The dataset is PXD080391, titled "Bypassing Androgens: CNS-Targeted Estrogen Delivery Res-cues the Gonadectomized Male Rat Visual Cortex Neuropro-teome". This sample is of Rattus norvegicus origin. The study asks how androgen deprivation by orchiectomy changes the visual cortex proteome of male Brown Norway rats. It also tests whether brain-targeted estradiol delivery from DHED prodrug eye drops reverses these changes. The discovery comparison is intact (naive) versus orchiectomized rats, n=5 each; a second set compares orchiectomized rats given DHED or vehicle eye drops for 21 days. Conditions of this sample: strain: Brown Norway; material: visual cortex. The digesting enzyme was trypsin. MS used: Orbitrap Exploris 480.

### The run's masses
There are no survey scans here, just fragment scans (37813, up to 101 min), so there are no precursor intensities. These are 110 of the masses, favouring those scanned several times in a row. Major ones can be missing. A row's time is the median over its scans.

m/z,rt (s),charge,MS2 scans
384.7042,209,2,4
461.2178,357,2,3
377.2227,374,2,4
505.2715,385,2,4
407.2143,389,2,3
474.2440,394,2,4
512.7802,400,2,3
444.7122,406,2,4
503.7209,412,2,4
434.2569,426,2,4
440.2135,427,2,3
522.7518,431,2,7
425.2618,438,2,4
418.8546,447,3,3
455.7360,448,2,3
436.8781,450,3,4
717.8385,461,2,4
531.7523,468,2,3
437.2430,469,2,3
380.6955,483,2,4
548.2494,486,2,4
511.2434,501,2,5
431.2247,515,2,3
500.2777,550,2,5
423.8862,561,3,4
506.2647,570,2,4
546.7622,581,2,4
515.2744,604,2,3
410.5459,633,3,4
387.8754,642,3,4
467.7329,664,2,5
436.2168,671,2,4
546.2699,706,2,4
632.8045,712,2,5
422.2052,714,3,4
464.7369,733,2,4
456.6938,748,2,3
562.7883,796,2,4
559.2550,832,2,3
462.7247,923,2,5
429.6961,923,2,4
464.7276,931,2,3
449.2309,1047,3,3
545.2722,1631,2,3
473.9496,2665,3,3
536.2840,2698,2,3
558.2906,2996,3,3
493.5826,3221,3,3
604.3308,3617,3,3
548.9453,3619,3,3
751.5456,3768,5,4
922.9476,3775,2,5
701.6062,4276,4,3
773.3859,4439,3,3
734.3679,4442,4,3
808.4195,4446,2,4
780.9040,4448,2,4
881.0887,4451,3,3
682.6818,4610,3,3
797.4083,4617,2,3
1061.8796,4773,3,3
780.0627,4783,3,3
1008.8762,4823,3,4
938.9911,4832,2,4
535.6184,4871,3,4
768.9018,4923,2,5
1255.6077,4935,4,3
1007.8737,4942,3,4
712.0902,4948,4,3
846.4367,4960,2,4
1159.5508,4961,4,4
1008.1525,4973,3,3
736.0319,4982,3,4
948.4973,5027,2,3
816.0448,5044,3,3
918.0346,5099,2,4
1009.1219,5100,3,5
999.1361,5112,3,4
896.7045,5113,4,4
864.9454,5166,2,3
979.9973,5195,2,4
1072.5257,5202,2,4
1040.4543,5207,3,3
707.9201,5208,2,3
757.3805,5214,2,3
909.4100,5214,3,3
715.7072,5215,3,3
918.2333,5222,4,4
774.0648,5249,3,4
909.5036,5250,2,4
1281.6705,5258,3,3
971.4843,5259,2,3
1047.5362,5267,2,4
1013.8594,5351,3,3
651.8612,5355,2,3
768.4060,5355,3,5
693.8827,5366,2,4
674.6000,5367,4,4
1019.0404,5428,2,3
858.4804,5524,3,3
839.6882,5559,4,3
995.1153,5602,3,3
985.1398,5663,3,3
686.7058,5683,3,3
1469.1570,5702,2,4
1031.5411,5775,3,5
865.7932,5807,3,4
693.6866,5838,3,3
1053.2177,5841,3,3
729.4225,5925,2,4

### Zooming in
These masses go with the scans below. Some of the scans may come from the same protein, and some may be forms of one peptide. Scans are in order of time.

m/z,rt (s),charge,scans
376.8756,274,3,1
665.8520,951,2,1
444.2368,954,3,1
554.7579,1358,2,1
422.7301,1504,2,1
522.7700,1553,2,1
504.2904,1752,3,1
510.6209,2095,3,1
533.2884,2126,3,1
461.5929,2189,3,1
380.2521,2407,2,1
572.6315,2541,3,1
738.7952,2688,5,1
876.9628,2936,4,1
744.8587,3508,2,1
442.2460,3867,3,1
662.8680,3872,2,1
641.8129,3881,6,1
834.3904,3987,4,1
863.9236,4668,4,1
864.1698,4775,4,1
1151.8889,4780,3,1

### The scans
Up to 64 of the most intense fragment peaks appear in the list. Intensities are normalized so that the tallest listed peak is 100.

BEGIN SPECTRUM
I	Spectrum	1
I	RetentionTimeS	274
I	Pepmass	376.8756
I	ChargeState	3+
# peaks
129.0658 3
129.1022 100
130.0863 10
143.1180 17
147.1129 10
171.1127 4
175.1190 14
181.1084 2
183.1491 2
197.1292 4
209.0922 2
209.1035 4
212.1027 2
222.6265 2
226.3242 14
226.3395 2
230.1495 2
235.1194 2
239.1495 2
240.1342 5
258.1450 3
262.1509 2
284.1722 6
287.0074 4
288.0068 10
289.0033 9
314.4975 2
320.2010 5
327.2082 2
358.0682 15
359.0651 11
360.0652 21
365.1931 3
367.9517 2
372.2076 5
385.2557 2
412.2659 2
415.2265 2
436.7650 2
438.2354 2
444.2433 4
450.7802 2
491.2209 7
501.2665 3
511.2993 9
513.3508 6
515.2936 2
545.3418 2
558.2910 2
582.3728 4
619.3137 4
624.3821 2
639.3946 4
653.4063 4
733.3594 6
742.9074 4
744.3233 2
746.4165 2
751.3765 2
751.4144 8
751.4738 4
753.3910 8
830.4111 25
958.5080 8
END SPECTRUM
Shortlist:
1. AVKPNKDNSR: 99%
Protein: Ras/Rap GTPase-activating protein SynGAP (Syngap1, Q9QUH6)
Labelled peaks: 830.4111: y7 | 143.1180: a2 | 175.1190: y1 | 958.5080: y8 | 491.2209: y4 | 733.3594: y6 | 171.1127: b2 | 619.3137: y5 | 262.1509: y2

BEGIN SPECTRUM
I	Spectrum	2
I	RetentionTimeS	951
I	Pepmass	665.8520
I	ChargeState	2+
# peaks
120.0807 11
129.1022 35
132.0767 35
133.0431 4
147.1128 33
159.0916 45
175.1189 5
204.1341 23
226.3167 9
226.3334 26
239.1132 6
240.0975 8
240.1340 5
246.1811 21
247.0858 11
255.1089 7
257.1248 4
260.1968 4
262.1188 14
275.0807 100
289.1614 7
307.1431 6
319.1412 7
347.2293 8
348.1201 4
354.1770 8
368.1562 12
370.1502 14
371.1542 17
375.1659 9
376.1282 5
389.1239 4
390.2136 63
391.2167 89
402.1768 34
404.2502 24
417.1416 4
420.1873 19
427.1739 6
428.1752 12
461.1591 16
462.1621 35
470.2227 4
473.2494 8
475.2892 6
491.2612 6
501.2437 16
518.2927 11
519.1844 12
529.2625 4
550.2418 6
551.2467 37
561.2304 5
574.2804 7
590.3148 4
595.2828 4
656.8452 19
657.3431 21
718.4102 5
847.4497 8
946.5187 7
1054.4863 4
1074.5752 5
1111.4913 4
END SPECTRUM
Shortlist:
1. QQQVEKDSQIK: 90%
Protein: Ras/Rap GTPase-activating protein SynGAP (Syngap1, Q9QUH6)
Labelled peaks: 129.1022: y1-H2O | 147.1128: y1 | 657.3431: p-NH3²⁺ | 656.8452: p-H2O²⁺ | 368.1562: b3-NH3 | 847.4497: y7 | 240.0975: b2-NH3 | 946.5187: y8 | 475.2892: y4 | 239.1132: b2-H2O | 1074.5752: y9 | 718.4102: y6 | 590.3148: y5 | 595.2828: b5-H2O | 260.1968: y2 | 1054.4863: b9-NH3 | 257.1248: b2

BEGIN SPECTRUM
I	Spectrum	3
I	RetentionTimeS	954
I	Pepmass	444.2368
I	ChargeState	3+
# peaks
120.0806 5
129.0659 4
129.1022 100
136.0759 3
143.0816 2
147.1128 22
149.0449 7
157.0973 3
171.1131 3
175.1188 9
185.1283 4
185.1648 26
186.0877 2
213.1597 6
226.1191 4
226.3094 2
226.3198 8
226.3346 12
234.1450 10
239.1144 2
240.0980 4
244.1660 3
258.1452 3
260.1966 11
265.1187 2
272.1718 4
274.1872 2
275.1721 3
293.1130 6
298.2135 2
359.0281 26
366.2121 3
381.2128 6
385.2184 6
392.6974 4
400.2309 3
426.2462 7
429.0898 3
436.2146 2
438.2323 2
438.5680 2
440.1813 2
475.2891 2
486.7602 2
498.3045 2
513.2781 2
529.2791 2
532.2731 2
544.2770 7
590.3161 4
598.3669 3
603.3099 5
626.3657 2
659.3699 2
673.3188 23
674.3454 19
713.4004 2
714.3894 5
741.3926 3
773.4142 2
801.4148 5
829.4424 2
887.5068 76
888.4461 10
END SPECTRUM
Same neutral mass as scan 2, in a different charge state and at about the same time. The peaks in common include scan 2's y1, y2, y4 and y5.
Shortlist:
1. QQQVEKDSQIK: 90%
Protein: Ras/Rap GTPase-activating protein SynGAP (Syngap1, Q9QUH6)
Labelled peaks: 129.1022: y1-H2O | 147.1128: y1 | 260.1966: y2 | 240.0980: b2-NH3 | 590.3161: y5 | 741.3926: b6 | 829.4424: y7-H2O | 529.2791: y9-NH3²⁺ | 438.5680: p-NH3³⁺ | 713.4004: a6 | 239.1144: b2-H2O | 475.2891: y4 | 438.2323: p-H2O³⁺
Another precursor seems to contribute: SKEYFSK, charge 2, m/z 444.73; its peaks: 234.1450: y2 | 381.2128: y3 | 544.2770: y4 | 673.3188: y5 | 801.4148: y6

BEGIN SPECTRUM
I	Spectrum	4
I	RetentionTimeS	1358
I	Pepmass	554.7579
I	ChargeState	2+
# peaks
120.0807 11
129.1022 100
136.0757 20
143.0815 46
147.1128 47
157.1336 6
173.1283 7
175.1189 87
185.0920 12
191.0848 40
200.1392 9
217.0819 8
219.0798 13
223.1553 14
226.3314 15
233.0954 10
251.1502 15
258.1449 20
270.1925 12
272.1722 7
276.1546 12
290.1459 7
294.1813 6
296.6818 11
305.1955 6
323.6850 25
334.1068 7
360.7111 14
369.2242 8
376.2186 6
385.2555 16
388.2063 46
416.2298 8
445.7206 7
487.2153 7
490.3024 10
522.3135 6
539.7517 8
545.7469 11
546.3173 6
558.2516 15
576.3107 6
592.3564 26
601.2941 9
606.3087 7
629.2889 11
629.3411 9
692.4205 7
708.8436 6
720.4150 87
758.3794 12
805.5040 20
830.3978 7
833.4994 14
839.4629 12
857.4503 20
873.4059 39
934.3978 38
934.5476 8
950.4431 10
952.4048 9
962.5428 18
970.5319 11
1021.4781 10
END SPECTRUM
Shortlist:
1. SMDESRLDR: 98%
Protein: Ras/Rap GTPase-activating protein SynGAP (Syngap1, Q9QUH6)
Labelled peaks: 175.1189: y1 | 388.2063: y6²⁺ | 191.0848: a2 | 873.4059: y7-NH3 | 934.3978: b8 | 323.6850: y5²⁺ | 219.0798: b2 | 758.3794: y6-NH3 | 545.7469: p-H2O²⁺ | 1021.4781: y8 | 629.3411: y5-NH3 | 334.1068: b3 | 290.1459: y2 | 445.7206: y7²⁺
Another precursor seems to contribute: RLPPQQIEK, charge 2, m/z 554.83; its peaks: 147.1128: y1 | 270.1925: b2 | 276.1546: y2 | 592.3564: b5 | 720.4150: b6 | 833.4994: b7 | 839.4629: y7 | 962.5428: b8

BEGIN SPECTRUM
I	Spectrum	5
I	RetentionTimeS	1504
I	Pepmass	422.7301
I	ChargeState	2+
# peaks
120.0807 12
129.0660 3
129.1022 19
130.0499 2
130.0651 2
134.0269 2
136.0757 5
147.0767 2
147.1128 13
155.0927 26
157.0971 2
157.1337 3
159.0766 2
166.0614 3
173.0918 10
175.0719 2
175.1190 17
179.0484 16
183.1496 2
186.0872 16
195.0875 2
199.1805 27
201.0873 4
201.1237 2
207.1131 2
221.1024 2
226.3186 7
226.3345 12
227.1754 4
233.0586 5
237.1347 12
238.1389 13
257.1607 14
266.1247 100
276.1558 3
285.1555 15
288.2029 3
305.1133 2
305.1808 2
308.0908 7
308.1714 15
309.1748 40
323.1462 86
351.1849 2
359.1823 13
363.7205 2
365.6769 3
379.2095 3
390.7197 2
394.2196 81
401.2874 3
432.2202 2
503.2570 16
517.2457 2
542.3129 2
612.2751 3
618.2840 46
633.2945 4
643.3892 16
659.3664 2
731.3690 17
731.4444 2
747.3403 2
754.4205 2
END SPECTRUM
Shortlist:
1. LLDAQER: 98%
Protein: a variant or close relative of Ras/Rap GTPase-activating protein SynGAP (Syngap1, Q9QUH6)
Labelled peaks: 618.2840: y5 | 199.1805: a2 | 175.1190: y1 | 731.3690: y6 | 503.2570: y4 | 227.1754: b2 | 432.2202: y3

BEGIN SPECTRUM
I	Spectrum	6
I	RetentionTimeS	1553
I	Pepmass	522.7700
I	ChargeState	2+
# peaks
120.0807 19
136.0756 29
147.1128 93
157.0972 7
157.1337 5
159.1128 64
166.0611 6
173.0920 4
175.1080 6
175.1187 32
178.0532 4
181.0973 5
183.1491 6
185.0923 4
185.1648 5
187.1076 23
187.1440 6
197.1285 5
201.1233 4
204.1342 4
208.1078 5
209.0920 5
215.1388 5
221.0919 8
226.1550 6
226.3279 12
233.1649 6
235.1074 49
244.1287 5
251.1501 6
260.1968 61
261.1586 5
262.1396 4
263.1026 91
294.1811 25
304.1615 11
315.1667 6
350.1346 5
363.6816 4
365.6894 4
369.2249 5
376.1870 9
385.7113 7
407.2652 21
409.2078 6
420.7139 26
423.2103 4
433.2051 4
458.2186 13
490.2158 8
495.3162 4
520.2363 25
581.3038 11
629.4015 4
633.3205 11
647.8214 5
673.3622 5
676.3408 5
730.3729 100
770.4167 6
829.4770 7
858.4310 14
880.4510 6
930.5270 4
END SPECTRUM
Shortlist:
1. SVQPISEER: 99%
Protein: Septin-9 (Septin9, Q9QZR6)
Labelled peaks: 730.3729: y6 | 159.1128: a2 | 175.1187: y1 | 420.7139: y7-H2O²⁺ | 520.2363: y4 | 187.1076: b2 | 858.4310: y7 | 633.3205: y5 | 304.1615: y2 | 315.1667: b3 | 365.6894: y6²⁺ | 433.2051: y3

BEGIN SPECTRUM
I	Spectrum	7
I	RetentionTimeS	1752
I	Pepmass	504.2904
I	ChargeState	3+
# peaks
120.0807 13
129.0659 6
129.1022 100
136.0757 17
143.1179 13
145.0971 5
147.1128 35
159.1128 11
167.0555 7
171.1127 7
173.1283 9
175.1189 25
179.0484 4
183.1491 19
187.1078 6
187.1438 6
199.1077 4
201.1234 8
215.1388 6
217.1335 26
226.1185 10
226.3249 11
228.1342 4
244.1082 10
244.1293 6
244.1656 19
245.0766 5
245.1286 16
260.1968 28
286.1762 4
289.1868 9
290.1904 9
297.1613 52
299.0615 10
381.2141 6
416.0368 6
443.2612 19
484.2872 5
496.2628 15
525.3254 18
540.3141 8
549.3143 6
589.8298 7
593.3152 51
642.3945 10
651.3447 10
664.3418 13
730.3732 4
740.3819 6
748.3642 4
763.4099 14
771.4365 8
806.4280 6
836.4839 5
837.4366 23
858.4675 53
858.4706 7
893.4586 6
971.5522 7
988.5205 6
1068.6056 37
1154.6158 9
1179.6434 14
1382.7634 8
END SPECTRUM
Shortlist:
1. KSVQPISEERIPK: 99%
Protein: Septin-9 (Septin9, Q9QZR6)
Labelled peaks: 129.1022: y1-H2O | 858.4675: y7 | 1068.6056: y9 | 147.1128: y1 | 443.2612: b4 | 244.1656: y2 | 1179.6434: y10-NH3 | 642.3945: y5 | 1154.6158: b10 | 771.4365: y6 | 540.3141: b5 | 1382.7634: y12 | 589.8298: y10-H2O²⁺ | 971.5522: y8 | 199.1077: b2-NH3

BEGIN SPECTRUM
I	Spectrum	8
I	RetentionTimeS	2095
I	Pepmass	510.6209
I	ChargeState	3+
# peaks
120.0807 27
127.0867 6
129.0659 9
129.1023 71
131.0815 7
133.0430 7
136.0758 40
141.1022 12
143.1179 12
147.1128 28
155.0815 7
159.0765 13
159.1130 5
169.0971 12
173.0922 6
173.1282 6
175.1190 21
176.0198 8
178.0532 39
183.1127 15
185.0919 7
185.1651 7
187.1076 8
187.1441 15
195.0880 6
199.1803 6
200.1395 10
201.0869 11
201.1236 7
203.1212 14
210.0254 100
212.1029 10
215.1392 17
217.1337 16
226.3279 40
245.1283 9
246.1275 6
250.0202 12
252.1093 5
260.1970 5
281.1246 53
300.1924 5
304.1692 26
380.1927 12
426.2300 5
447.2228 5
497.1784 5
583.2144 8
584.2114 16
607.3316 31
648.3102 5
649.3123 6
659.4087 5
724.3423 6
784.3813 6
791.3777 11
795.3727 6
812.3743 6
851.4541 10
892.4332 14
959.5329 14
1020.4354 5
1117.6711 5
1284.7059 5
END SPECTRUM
Shortlist: unidentified

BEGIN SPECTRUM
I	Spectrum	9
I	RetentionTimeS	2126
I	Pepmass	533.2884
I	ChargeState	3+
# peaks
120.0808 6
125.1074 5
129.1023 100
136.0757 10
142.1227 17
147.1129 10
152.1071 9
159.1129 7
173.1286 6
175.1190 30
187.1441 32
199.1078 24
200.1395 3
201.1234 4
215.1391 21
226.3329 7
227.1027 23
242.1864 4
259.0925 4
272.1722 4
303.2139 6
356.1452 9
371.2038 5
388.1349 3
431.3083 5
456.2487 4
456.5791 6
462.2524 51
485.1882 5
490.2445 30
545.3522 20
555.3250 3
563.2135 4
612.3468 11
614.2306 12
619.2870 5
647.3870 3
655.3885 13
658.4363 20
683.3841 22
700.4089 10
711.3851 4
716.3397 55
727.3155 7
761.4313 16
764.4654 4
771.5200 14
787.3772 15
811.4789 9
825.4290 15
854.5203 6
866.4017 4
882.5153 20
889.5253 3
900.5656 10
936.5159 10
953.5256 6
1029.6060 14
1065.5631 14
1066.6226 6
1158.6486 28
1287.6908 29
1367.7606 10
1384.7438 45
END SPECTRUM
Shortlist:
1. RVDLAGAKAPEPMSR: 99%
Protein: Septin-9 (Septin9, Q9QZR6)
Labelled peaks: 716.3397: y6 | 175.1190: y1 | 490.2445: y4 | 683.3841: b7 | 882.5153: b9 | 787.3772: y7 | 655.3885: a7 | 612.3468: b6 | 811.4789: b8 | 120.0808: b2-NH3²⁺ | 854.5203: a9 | 619.2870: y5 | 371.2038: b3 | 555.3250: b5

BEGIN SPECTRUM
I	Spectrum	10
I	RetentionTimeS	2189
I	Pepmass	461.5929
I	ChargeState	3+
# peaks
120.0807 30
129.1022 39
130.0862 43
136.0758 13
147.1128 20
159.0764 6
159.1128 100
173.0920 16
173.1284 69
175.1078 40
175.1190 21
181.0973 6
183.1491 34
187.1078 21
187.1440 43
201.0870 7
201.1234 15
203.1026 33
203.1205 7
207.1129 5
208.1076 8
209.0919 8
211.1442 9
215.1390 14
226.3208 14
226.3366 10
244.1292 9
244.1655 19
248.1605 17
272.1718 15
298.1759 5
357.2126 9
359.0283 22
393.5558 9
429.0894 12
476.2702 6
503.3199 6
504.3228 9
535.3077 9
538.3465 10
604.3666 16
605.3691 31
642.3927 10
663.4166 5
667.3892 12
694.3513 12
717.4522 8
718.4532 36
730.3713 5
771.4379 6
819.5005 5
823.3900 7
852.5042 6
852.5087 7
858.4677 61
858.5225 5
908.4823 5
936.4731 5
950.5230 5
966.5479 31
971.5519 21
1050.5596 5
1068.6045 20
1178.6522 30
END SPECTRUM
Compared with scan 7, this peptide measures about 128.09 Da lighter. The peaks in common include scan 7's y1, y2, y5, y6, y7, y8 and y9.
Shortlist:
1. SVQPISEERIPK: 99%
Protein: Septin-9 (Septin9, Q9QZR6)
Labelled peaks: 159.1128: a2 | 858.4677: y7 | 130.0862: y1-NH3 | 129.1022: y1-H2O | 1178.6522: y10-H2O | 971.5519: y8 | 187.1078: b2 | 147.1128: y1 | 1068.6045: y9 | 244.1655: y2 | 642.3927: y5 | 771.4379: y6 | 298.1759: int. PIS
Another precursor seems to contribute: SLTINGKEHLLR, charge 3, m/z 460.94; its peaks: 175.1190: y1 | 201.1234: b2 | 538.3465: y4 | 667.3892: y5 | 852.5042: y7 | 966.5479: y8

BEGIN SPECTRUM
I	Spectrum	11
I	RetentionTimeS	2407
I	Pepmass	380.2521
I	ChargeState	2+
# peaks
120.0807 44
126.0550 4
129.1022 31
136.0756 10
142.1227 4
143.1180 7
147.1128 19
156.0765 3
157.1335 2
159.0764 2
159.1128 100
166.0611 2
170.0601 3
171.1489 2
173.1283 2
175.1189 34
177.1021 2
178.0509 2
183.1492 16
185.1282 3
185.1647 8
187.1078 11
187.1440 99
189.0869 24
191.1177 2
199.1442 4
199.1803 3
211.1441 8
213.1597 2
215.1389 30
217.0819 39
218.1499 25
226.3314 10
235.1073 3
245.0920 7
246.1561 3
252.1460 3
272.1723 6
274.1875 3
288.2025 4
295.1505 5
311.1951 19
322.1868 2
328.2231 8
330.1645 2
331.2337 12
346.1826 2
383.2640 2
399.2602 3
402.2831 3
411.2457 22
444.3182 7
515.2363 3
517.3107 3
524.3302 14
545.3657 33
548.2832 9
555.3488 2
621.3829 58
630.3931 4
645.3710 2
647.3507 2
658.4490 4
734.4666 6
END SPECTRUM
Shortlist:
1. TLTLIAK: 99%
Protein: Ras/Rap GTPase-activating protein SynGAP (Syngap1, Q9QUH6) (or a close relative)
Labelled peaks: 187.1440: a2 | 545.3657: y5 | 129.1022: y1-H2O | 215.1389: b2 | 218.1499: y2 | 147.1128: y1 | 331.2337: y3 | 328.2231: int. LTL | 444.3182: y4 | 658.4490: y6 | 399.2602: int. TLIA

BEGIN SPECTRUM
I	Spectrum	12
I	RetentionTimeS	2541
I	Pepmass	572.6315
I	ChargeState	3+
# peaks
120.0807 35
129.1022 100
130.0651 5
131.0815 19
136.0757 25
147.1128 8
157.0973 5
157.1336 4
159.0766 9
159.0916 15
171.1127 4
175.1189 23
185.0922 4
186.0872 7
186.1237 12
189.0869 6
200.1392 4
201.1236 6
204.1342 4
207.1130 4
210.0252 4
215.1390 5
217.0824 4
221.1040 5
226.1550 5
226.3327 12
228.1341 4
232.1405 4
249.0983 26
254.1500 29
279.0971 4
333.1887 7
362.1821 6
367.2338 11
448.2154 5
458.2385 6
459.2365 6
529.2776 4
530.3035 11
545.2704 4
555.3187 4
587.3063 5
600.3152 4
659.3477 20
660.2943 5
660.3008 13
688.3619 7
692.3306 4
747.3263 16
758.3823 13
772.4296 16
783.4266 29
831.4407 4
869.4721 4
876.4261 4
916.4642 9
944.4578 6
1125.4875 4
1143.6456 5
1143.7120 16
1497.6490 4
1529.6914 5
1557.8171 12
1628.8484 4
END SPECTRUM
Shortlist:
1. SAAERDKWIENLQR: 99%
Protein: Ras/Rap GTPase-activating protein SynGAP (Syngap1, Q9QUH6)
Labelled peaks: 175.1189: y1 | 659.3477: y5 | 131.0815: a2 | 772.4296: y6 | 159.0916: Imm-W | 758.3823: b7 | 1557.8171: y12 | 530.3035: y4 | 159.0766: b2 | 916.4642: a8 | 944.4578: b8 | 529.2776: b9²⁺ | 1628.8484: y13

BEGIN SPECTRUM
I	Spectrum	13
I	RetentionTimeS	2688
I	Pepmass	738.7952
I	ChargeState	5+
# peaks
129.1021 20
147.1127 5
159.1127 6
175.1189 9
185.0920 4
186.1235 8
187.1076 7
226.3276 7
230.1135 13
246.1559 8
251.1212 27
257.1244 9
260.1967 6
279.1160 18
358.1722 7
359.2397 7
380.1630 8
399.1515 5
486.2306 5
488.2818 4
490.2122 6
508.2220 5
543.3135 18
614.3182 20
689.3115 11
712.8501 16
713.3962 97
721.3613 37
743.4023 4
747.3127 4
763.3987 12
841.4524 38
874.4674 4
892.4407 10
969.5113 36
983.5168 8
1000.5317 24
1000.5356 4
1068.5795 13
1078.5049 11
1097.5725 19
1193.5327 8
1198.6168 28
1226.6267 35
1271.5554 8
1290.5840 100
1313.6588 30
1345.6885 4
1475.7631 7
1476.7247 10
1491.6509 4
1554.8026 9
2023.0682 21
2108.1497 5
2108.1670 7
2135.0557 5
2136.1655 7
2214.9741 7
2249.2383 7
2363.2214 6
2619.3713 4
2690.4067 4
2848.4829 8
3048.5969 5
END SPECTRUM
Shortlist:
1. GKSQQLTVSAAQKPRPSSGNLLQSPEPSYGPARPR: 90%
Protein: Ras/Rap GTPase-activating protein SynGAP (Syngap1, Q9QUH6)
Labelled peaks: 721.3613: y13²⁺ | 1226.6267: y11 | 1313.6588: y12 | 1000.5317: y9 | 2023.0682: b20 | 712.8501: y13-NH3²⁺ | 1068.5795: b21²⁺ | 230.1135: int. SAA | 175.1189: y1 | 1554.8026: y14 | 186.1235: b2 | 2848.4829: y27 | 983.5168: b10-NH3 | 2136.1655: b21 | 358.1722: int. SAAQ | 2249.2383: b22 | 2363.2214: y22 | 2108.1497: a21 | 3048.5969: y29 | 2690.4067: b26 | 2619.3713: y24 | 1000.5356: b10 | 743.4023: b7 | 874.4674: b17-NH3²⁺
Another precursor seems to contribute: MFTQQQPQELAR, charge 2, m/z 738.87; its peaks: 246.1559: y2 | 279.1160: b2 | 359.2397: y3 | 380.1630: b3 | 488.2818: y4 | 508.2220: b4 | 713.3962: y6 | 841.4524: y7 | 969.5113: y8 | 1097.5725: y9 | 1198.6168: y10 | 1345.6885: y11

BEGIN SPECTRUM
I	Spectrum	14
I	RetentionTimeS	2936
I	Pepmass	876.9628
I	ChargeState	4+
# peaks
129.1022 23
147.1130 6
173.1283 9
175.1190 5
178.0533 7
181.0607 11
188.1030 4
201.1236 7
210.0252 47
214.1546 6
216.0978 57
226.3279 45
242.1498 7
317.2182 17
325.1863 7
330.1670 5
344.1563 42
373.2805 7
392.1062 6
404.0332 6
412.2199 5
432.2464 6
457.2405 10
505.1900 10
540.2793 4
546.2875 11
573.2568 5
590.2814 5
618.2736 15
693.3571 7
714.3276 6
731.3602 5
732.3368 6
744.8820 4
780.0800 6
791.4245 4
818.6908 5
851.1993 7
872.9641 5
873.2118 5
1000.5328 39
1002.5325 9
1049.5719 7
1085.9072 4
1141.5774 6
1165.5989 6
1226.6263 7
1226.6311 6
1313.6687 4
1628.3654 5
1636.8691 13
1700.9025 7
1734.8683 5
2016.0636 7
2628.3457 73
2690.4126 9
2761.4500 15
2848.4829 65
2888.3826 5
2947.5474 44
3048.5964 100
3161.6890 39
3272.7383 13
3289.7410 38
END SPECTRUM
Relative to scan 13, the neutral mass is about 185.12 Da lighter. The peaks in common include that scan's y1, y9, y11, y12, y27 and y29.
Shortlist:
1. SQQLTVSAAQKPRPSSGNLLQSPEPSYGPARPR: 90%
Protein: Ras/Rap GTPase-activating protein SynGAP (Syngap1, Q9QUH6)
Labelled peaks: 3048.5964: y29 | 2848.4829: y27 | 216.0978: b2 | 2947.5474: y28 | 344.1563: b3 | 3161.6890: y30 | 1000.5328: y9 | 3289.7410: y31 | 2761.4500: y26 | 1636.8691: y31-NH3²⁺ | 3272.7383: y31-NH3 | 457.2405: b4 | 173.1283: int. TV-CO | 2690.4126: y25 | 1226.6263: y11 | 1700.9025: y32-NH3²⁺ | 201.1236: int. TV | 242.1498: int. QL | 214.1546: int. QL-CO | 175.1190: y1 | 1313.6687: y12 | 540.2793: b5-H2O | 188.1030: a2

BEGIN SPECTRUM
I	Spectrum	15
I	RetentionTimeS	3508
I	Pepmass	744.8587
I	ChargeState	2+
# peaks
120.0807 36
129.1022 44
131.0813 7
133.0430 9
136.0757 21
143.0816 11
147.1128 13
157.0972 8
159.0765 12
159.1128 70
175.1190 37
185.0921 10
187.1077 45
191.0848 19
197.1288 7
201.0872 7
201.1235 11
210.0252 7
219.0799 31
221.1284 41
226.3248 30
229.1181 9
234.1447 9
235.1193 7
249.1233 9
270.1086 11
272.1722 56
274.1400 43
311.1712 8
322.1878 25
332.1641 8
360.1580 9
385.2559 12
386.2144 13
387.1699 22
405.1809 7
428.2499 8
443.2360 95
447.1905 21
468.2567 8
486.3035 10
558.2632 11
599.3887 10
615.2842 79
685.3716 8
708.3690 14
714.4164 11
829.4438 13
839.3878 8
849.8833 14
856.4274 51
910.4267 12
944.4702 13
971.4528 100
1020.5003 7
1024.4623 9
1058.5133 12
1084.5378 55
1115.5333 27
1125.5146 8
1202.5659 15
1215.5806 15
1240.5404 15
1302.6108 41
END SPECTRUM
Shortlist:
1. SVSMLDLQGDGPGGR: 99%
Protein: Ras/Rap GTPase-activating protein SynGAP (Syngap1, Q9QUH6)
Labelled peaks: 971.4528: y10 | 443.2360: y5 | 615.2842: y7 | 159.1128: a2 | 1084.5378: y11 | 856.4274: y9 | 187.1077: b2 | 274.1400: b3 | 1302.6108: y13 | 175.1190: y1 | 219.0799: int. SM | 387.1699: b4-H2O | 447.1905: int. SMLD | 191.0848: int. SM-CO | 1240.5404: b13-NH3 | 1215.5806: y12 | 386.2144: y4 | 558.2632: y6 | 270.1086: int. DGP | 201.1235: int. LD-CO | 229.1181: int. LD | 360.1580: int. MLD | 332.1641: int. SML | 405.1809: b4

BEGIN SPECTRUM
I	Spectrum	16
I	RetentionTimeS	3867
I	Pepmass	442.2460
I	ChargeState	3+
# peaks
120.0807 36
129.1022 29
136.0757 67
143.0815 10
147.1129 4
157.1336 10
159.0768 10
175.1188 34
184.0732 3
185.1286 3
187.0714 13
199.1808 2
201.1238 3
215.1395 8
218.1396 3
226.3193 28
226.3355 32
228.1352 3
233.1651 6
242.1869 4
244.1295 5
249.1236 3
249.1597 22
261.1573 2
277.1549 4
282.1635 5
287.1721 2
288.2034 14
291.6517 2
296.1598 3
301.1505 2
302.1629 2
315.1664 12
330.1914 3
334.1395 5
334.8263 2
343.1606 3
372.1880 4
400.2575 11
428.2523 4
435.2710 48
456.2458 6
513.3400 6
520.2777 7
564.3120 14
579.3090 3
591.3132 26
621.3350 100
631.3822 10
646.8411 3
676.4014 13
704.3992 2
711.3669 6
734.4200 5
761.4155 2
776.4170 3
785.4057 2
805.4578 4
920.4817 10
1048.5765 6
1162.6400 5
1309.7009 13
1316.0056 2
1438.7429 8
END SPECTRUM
Shortlist:
1. YLKDAIGEFIR: 99%
Protein: Ras/Rap GTPase-activating protein SynGAP (Syngap1, Q9QUH6)
Labelled peaks: 621.3350: y5 | 136.0757: Imm-Y | 435.2710: y3 | 120.0807: Imm-F | 175.1188: y1 | 591.3132: b5 | 249.1597: a2 | 564.3120: y4 | 288.2034: y2 | 676.4014: a6 | 187.0714: int. DA | 315.1664: int. KDA | 157.1336: int. AI-CO | 920.4817: y8 | 159.0768: int. DA-CO | 520.2777: b4 | 1048.5765: y9 | 233.1651: int. FI-CO | 244.1295: int. KD | 734.4200: y6 | 334.1395: int. GEF | 242.1869: int. LK | 805.4578: y7 | 428.2523: int. LKDA | 277.1549: b2 | 185.1286: int. AI | 296.1598: b5²⁺ | 218.1396: y3²⁺ | 302.1629: y5-H2O²⁺ | 261.1573: int. FI | 704.3992: b6 | 761.4155: b7

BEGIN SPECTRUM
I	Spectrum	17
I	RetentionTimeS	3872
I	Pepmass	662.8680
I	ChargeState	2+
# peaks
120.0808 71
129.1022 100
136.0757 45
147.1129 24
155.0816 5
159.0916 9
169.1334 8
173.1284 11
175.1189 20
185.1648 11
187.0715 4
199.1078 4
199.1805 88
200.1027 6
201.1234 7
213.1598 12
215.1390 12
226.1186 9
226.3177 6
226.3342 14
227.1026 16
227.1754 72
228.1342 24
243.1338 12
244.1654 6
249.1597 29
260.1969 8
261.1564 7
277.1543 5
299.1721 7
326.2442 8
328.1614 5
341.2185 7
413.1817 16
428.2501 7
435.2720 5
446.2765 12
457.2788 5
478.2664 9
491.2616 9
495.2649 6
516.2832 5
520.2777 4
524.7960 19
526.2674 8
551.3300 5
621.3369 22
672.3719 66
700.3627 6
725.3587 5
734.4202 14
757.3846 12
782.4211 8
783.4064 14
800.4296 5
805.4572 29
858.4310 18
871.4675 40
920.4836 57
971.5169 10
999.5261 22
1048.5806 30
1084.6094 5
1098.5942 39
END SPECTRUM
The same neutral mass as scan 16, in a different charge state and at about the same time. The peaks in common include scan 16's b4, y1, y3, y5, y6, y7, y8 and y9.
Shortlist:
1. YLKDAIGEFIR: 99%
Protein: Ras/Rap GTPase-activating protein SynGAP (Syngap1, Q9QUH6)
Labelled peaks: 120.0808: Imm-F | 920.4836: y8 | 136.0757: Imm-Y | 1048.5806: y9 | 249.1597: a2 | 805.4572: y7 | 621.3369: y5 | 175.1189: y1 | 524.7960: y9²⁺ | 734.4202: y6 | 428.2501: int. LKDA | 277.1543: b2 | 435.2720: y3 | 516.2832: y9-NH3²⁺ | 520.2777: b4
Another precursor seems to contribute: IIVQAQPEWLK, charge 2, m/z 662.89; its peaks: 147.1129: y1 | 227.1754: b2 | 260.1969: y2 | 326.2442: b3 | 446.2765: y3 | 672.3719: y5 | 800.4296: y6 | 871.4675: y7 | 999.5261: y8 | 1098.5942: y9

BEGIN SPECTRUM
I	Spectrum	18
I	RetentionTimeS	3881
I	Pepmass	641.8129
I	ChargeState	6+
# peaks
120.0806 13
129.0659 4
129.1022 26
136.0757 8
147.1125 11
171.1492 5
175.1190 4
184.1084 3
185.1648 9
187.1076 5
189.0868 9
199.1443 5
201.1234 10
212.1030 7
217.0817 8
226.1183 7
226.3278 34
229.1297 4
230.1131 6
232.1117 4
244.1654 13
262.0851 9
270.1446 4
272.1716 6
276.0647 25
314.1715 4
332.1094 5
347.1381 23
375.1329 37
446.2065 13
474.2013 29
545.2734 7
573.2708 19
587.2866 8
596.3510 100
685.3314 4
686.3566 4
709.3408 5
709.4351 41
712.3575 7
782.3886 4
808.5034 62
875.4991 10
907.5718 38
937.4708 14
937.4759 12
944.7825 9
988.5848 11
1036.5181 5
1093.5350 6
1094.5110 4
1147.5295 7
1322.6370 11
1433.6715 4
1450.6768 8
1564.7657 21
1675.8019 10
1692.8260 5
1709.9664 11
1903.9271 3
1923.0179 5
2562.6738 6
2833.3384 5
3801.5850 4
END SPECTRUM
Shortlist:
1. SEDLSTGVPKPPAASILHSHSYSDEFGPSGTDFTRR: 60%
Protein: Ras/Rap GTPase-activating protein SynGAP (Syngap1, Q9QUH6), if the peptide is right
Labelled peaks: 120.0806: Imm-F | 944.7825: y26³⁺ | 189.0868: a2 | 136.0757: Imm-Y | 217.0817: b2 | 1093.5350: y10 | 1036.5181: y9 | 1692.8260: y32-NH3²⁺ | 332.1094: b3 | 175.1190: y1 | 685.3314: y12²⁺

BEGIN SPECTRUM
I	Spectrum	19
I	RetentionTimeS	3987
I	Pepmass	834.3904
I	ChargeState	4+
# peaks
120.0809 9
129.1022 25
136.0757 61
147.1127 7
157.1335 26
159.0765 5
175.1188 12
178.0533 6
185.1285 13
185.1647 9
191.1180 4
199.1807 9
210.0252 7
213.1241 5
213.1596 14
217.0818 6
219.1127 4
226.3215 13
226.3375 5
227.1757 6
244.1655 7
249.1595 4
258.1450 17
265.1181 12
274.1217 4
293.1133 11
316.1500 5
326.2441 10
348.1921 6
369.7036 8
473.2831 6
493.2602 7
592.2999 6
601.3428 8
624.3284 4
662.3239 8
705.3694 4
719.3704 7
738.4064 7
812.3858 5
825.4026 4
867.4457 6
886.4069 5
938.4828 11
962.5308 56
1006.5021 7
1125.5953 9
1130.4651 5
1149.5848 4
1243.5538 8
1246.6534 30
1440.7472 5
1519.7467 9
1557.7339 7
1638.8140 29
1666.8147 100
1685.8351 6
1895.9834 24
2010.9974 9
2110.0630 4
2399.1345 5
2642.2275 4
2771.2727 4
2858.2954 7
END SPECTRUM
Shortlist:
1. ALYESEENC[+57.0215]EVDPIKC[+57.0215]TASSLAEHQANLR: 99%
Protein: Ras/Rap GTPase-activating protein SynGAP (Syngap1, Q9QUH6)
Labelled peaks: 136.0757: Imm-Y | 157.1335: a2 | 1895.9834: y17 | 185.1285: b2 | 175.1188: y1 | 938.4828: y8 | 2010.9974: y18 | 601.3428: y5 | 369.7036: y6²⁺ | 1557.7339: y14 | 738.4064: y6 | 2858.2954: y25 | 867.4457: y7 | 1685.8351: y15 | 348.1921: b3 | 473.2831: y4 | 2399.1345: y21 | 2771.2727: y24 | 2110.0630: y19 | 2642.2275: y23

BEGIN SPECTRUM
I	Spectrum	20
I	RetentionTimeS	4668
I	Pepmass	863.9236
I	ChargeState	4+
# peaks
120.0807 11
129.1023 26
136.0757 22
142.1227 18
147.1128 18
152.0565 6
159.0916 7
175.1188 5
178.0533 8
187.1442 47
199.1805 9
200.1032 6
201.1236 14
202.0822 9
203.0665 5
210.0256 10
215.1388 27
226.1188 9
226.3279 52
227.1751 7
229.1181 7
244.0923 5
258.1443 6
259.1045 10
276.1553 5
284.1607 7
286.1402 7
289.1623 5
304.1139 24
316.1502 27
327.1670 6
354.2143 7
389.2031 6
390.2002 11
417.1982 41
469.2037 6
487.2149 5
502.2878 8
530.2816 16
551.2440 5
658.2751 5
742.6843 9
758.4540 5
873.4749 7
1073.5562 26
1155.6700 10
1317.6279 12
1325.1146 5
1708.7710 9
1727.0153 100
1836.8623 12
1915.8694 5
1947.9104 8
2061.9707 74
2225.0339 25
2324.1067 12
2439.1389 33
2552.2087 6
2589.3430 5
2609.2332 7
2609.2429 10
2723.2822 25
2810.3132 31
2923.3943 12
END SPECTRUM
Shortlist:
1. ITSDLLSNGIDVYPQKEFDEDAEDRLVNEK: 99%
Protein: a variant or close relative of Septin-9 (Septin9, Q9QZR6)
Labelled peaks: 2061.9707: y17 | 187.1442: a2 | 417.1982: b4 | 2439.1389: y20 | 2810.3132: y24 | 215.1388: b2 | 316.1502: int. SDL | 1073.5562: y9 | 129.1023: y1-H2O | 2225.0339: y18 | 2723.2822: y23 | 304.1139: int. TSD | 136.0757: Imm-Y | 147.1128: y1 | 530.2816: b5 | 201.1236: int. LS | 1317.6279: y11 | 2324.1067: y19 | 1836.8623: y15 | 2923.3943: y25 | 390.2002: y3 | 120.0807: Imm-F | 259.1045: int. SNG | 202.0822: int. SN | 226.1188: int. PQ | 199.1805: int. LL-CO | 1708.7710: y14 | 502.2878: a5 | 873.4749: y7 | 354.2143: int. PQK | 284.1607: b3-H2O | 229.1181: int. DL | 227.1751: int. LL | 286.1402: int. GID | 2609.2332: y22 | 389.2031: a4 | 258.1443: y2-H2O | 2552.2087: y21 | 276.1553: y2 | 203.0665: int. SD | 244.0923: int. NE | 758.4540: y6

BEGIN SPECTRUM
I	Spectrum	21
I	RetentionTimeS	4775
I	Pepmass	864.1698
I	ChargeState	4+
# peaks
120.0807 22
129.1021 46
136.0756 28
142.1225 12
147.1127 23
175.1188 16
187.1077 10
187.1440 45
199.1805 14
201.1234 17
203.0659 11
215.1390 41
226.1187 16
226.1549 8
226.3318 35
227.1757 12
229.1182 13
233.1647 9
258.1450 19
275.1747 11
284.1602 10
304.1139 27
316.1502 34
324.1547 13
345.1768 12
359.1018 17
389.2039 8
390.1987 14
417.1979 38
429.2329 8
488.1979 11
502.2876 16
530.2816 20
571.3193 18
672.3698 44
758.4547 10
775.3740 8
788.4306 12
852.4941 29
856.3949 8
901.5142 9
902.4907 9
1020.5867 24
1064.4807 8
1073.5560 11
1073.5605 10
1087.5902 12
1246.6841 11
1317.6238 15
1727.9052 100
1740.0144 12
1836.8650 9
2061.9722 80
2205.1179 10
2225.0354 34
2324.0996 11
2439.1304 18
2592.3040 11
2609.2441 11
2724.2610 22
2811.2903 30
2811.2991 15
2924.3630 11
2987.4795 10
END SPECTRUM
Compared with scan 20, this peptide measures about 0.98 Da heavier. The peaks in common include that scan's y9, y11, y15, y17, y18, y19, y20 and y22. Shifted by that mass: scan 20's y23 to 2724.2610, y24 to 2811.2991, y25 to 2924.3630.
Shortlist:
1. ITSDLLSN[+0.9840]GIDVYPQKEFDEDAEDRLVNEK: 95%
Protein: a variant or close relative of Septin-9 (Septin9, Q9QZR6)
Labelled peaks: 2061.9722: y17 | 129.1021: y1-H2O | 187.1440: a2 | 215.1390: b2 | 417.1979: b4 | 2225.0354: y18 | 316.1502: int. SDL | 136.0756: Imm-Y | 304.1139: int. TSD | 147.1127: y1 | 120.0807: Imm-F | 2724.2610: y23 | 530.2816: b5 | 258.1450: y2-H2O | 2439.1304: y20 | 201.1234: int. LS | 226.1187: int. PQ | 502.2876: a5 | 1317.6238: y11 | 2811.2991: y24 | 390.1987: y3 | 199.1805: int. LL-CO | 229.1182: int. DL | 227.1757: int. LL | 2324.0996: y19 | 2924.3630: y25 | 2609.2441: y22 | 203.0659: int. SD | 1073.5605: y9 | 758.4547: y6 | 284.1602: b3-H2O | 1836.8650: y15 | 389.2039: a4 | 429.2329: int. SDLL | 775.3740: y19³⁺

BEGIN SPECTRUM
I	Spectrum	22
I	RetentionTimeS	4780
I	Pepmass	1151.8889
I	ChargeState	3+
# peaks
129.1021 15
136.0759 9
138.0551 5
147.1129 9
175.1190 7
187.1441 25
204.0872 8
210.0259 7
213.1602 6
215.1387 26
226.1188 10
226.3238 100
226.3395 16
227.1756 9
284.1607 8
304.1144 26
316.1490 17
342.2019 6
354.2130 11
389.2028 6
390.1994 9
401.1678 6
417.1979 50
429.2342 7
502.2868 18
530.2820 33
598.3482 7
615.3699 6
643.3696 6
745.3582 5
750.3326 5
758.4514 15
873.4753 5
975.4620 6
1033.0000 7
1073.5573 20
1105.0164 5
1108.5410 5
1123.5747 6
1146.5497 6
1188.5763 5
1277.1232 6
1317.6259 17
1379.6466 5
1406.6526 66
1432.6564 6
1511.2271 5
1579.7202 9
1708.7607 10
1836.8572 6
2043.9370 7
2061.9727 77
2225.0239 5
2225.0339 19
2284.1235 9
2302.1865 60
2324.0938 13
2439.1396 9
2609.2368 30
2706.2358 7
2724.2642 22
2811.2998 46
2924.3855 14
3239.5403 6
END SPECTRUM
The same neutral mass as scan 21, at another charge and at about the same time. Recurring here: that scan's y17, y18, y19, y20, y22, y23, y24 and y25.
Shortlist:
1. ITSDLLSN[+0.9840]GIDVYPQKEFDEDAEDRLVNEK: 95%
Protein: a variant or close relative of Septin-9 (Septin9, Q9QZR6)
Labelled peaks: 2061.9727: y17 | 417.1979: b4 | 2811.2998: y24 | 530.2820: b5 | 2609.2368: y22 | 215.1387: b2 | 304.1144: int. TSD | 187.1441: a2 | 2724.2642: y23 | 1073.5573: y9 | 2225.0339: y18 | 502.2868: a5 | 1317.6259: y11 | 316.1490: int. SDL | 758.4514: y6 | 129.1021: y1-H2O | 2924.3855: y25 | 2324.0938: y19 | 354.2130: int. PQK | 1708.7607: y14 | 226.1188: int. PQ | 2439.1396: y20 | 227.1756: int. LL | 1579.7202: y13 | 136.0759: Imm-Y | 390.1994: y3 | 147.1129: y1 | 284.1607: b3-H2O | 429.2342: int. SDLL | 2706.2358: y23-H2O | 3239.5403: y28 | 1836.8572: y15 | 643.3696: b6 | 342.2019: int. DLL | 401.1678: int. N[+0.9840]GID | 1432.6564: y12 | 615.3699: a6 | 389.2028: a4 | 213.1602: int. LV | 873.4753: y7 | 1188.5763: y10

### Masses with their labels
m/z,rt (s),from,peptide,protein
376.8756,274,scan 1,AVKPNKDNSR,Syngap1
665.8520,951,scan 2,QQQVEKDSQIK,Syngap1
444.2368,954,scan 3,QQQVEKDSQIK,Syngap1
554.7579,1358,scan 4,SMDESRLDR,Syngap1
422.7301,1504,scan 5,LLDAQER,a variant or close relative of Syngap1
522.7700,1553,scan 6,SVQPISEER,Septin9
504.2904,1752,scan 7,KSVQPISEERIPK,Septin9
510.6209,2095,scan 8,unlabelled,-
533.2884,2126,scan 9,RVDLAGAKAPEPMSR,Septin9
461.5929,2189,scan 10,SVQPISEERIPK,Septin9
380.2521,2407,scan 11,TLTLIAK,Syngap1 (or a close relative)
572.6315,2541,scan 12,SAAERDKWIENLQR,Syngap1
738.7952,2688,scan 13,GKSQQLTVSAAQKPRPSSGNLLQSPEPSYGPARPR,Syngap1
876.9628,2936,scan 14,SQQLTVSAAQKPRPSSGNLLQSPEPSYGPARPR,Syngap1
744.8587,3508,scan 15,SVSMLDLQGDGPGGR,Syngap1
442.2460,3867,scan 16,YLKDAIGEFIR,Syngap1
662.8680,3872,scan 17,YLKDAIGEFIR,Syngap1
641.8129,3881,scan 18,SEDLSTGVPKPPAASILHSHSYSDEFGPSGTDFTRR (uncertain),"Syngap1, if the peptide is right"
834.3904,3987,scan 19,ALYESEENC[+57.0215]EVDPIKC[+57.0215]TASSLAEHQANLR,Syngap1
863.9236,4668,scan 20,ITSDLLSNGIDVYPQKEFDEDAEDRLVNEK,a variant or close relative of Septin9
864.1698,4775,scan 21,ITSDLLSN[+0.9840]GIDVYPQKEFDEDAEDRLVNEK,a variant or close relative of Septin9
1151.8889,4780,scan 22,ITSDLLSN[+0.9840]GIDVYPQKEFDEDAEDRLVNEK,a variant or close relative of Septin9

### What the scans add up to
- Scans 1, 2, 3, 4, 5, 11, 12, 13, 14, 15, 16, 17 and 19: 11 peptides of Ras/Rap GTPase-activating protein SynGAP (Syngap1, Q9QUH6) or of its close relatives. Scan 18 may belong here too.
- Scans 6, 7, 9, 10, 20, 21 and 22: 5 peptides of Septin-9 (Septin9, Q9QZR6) or of its close relatives.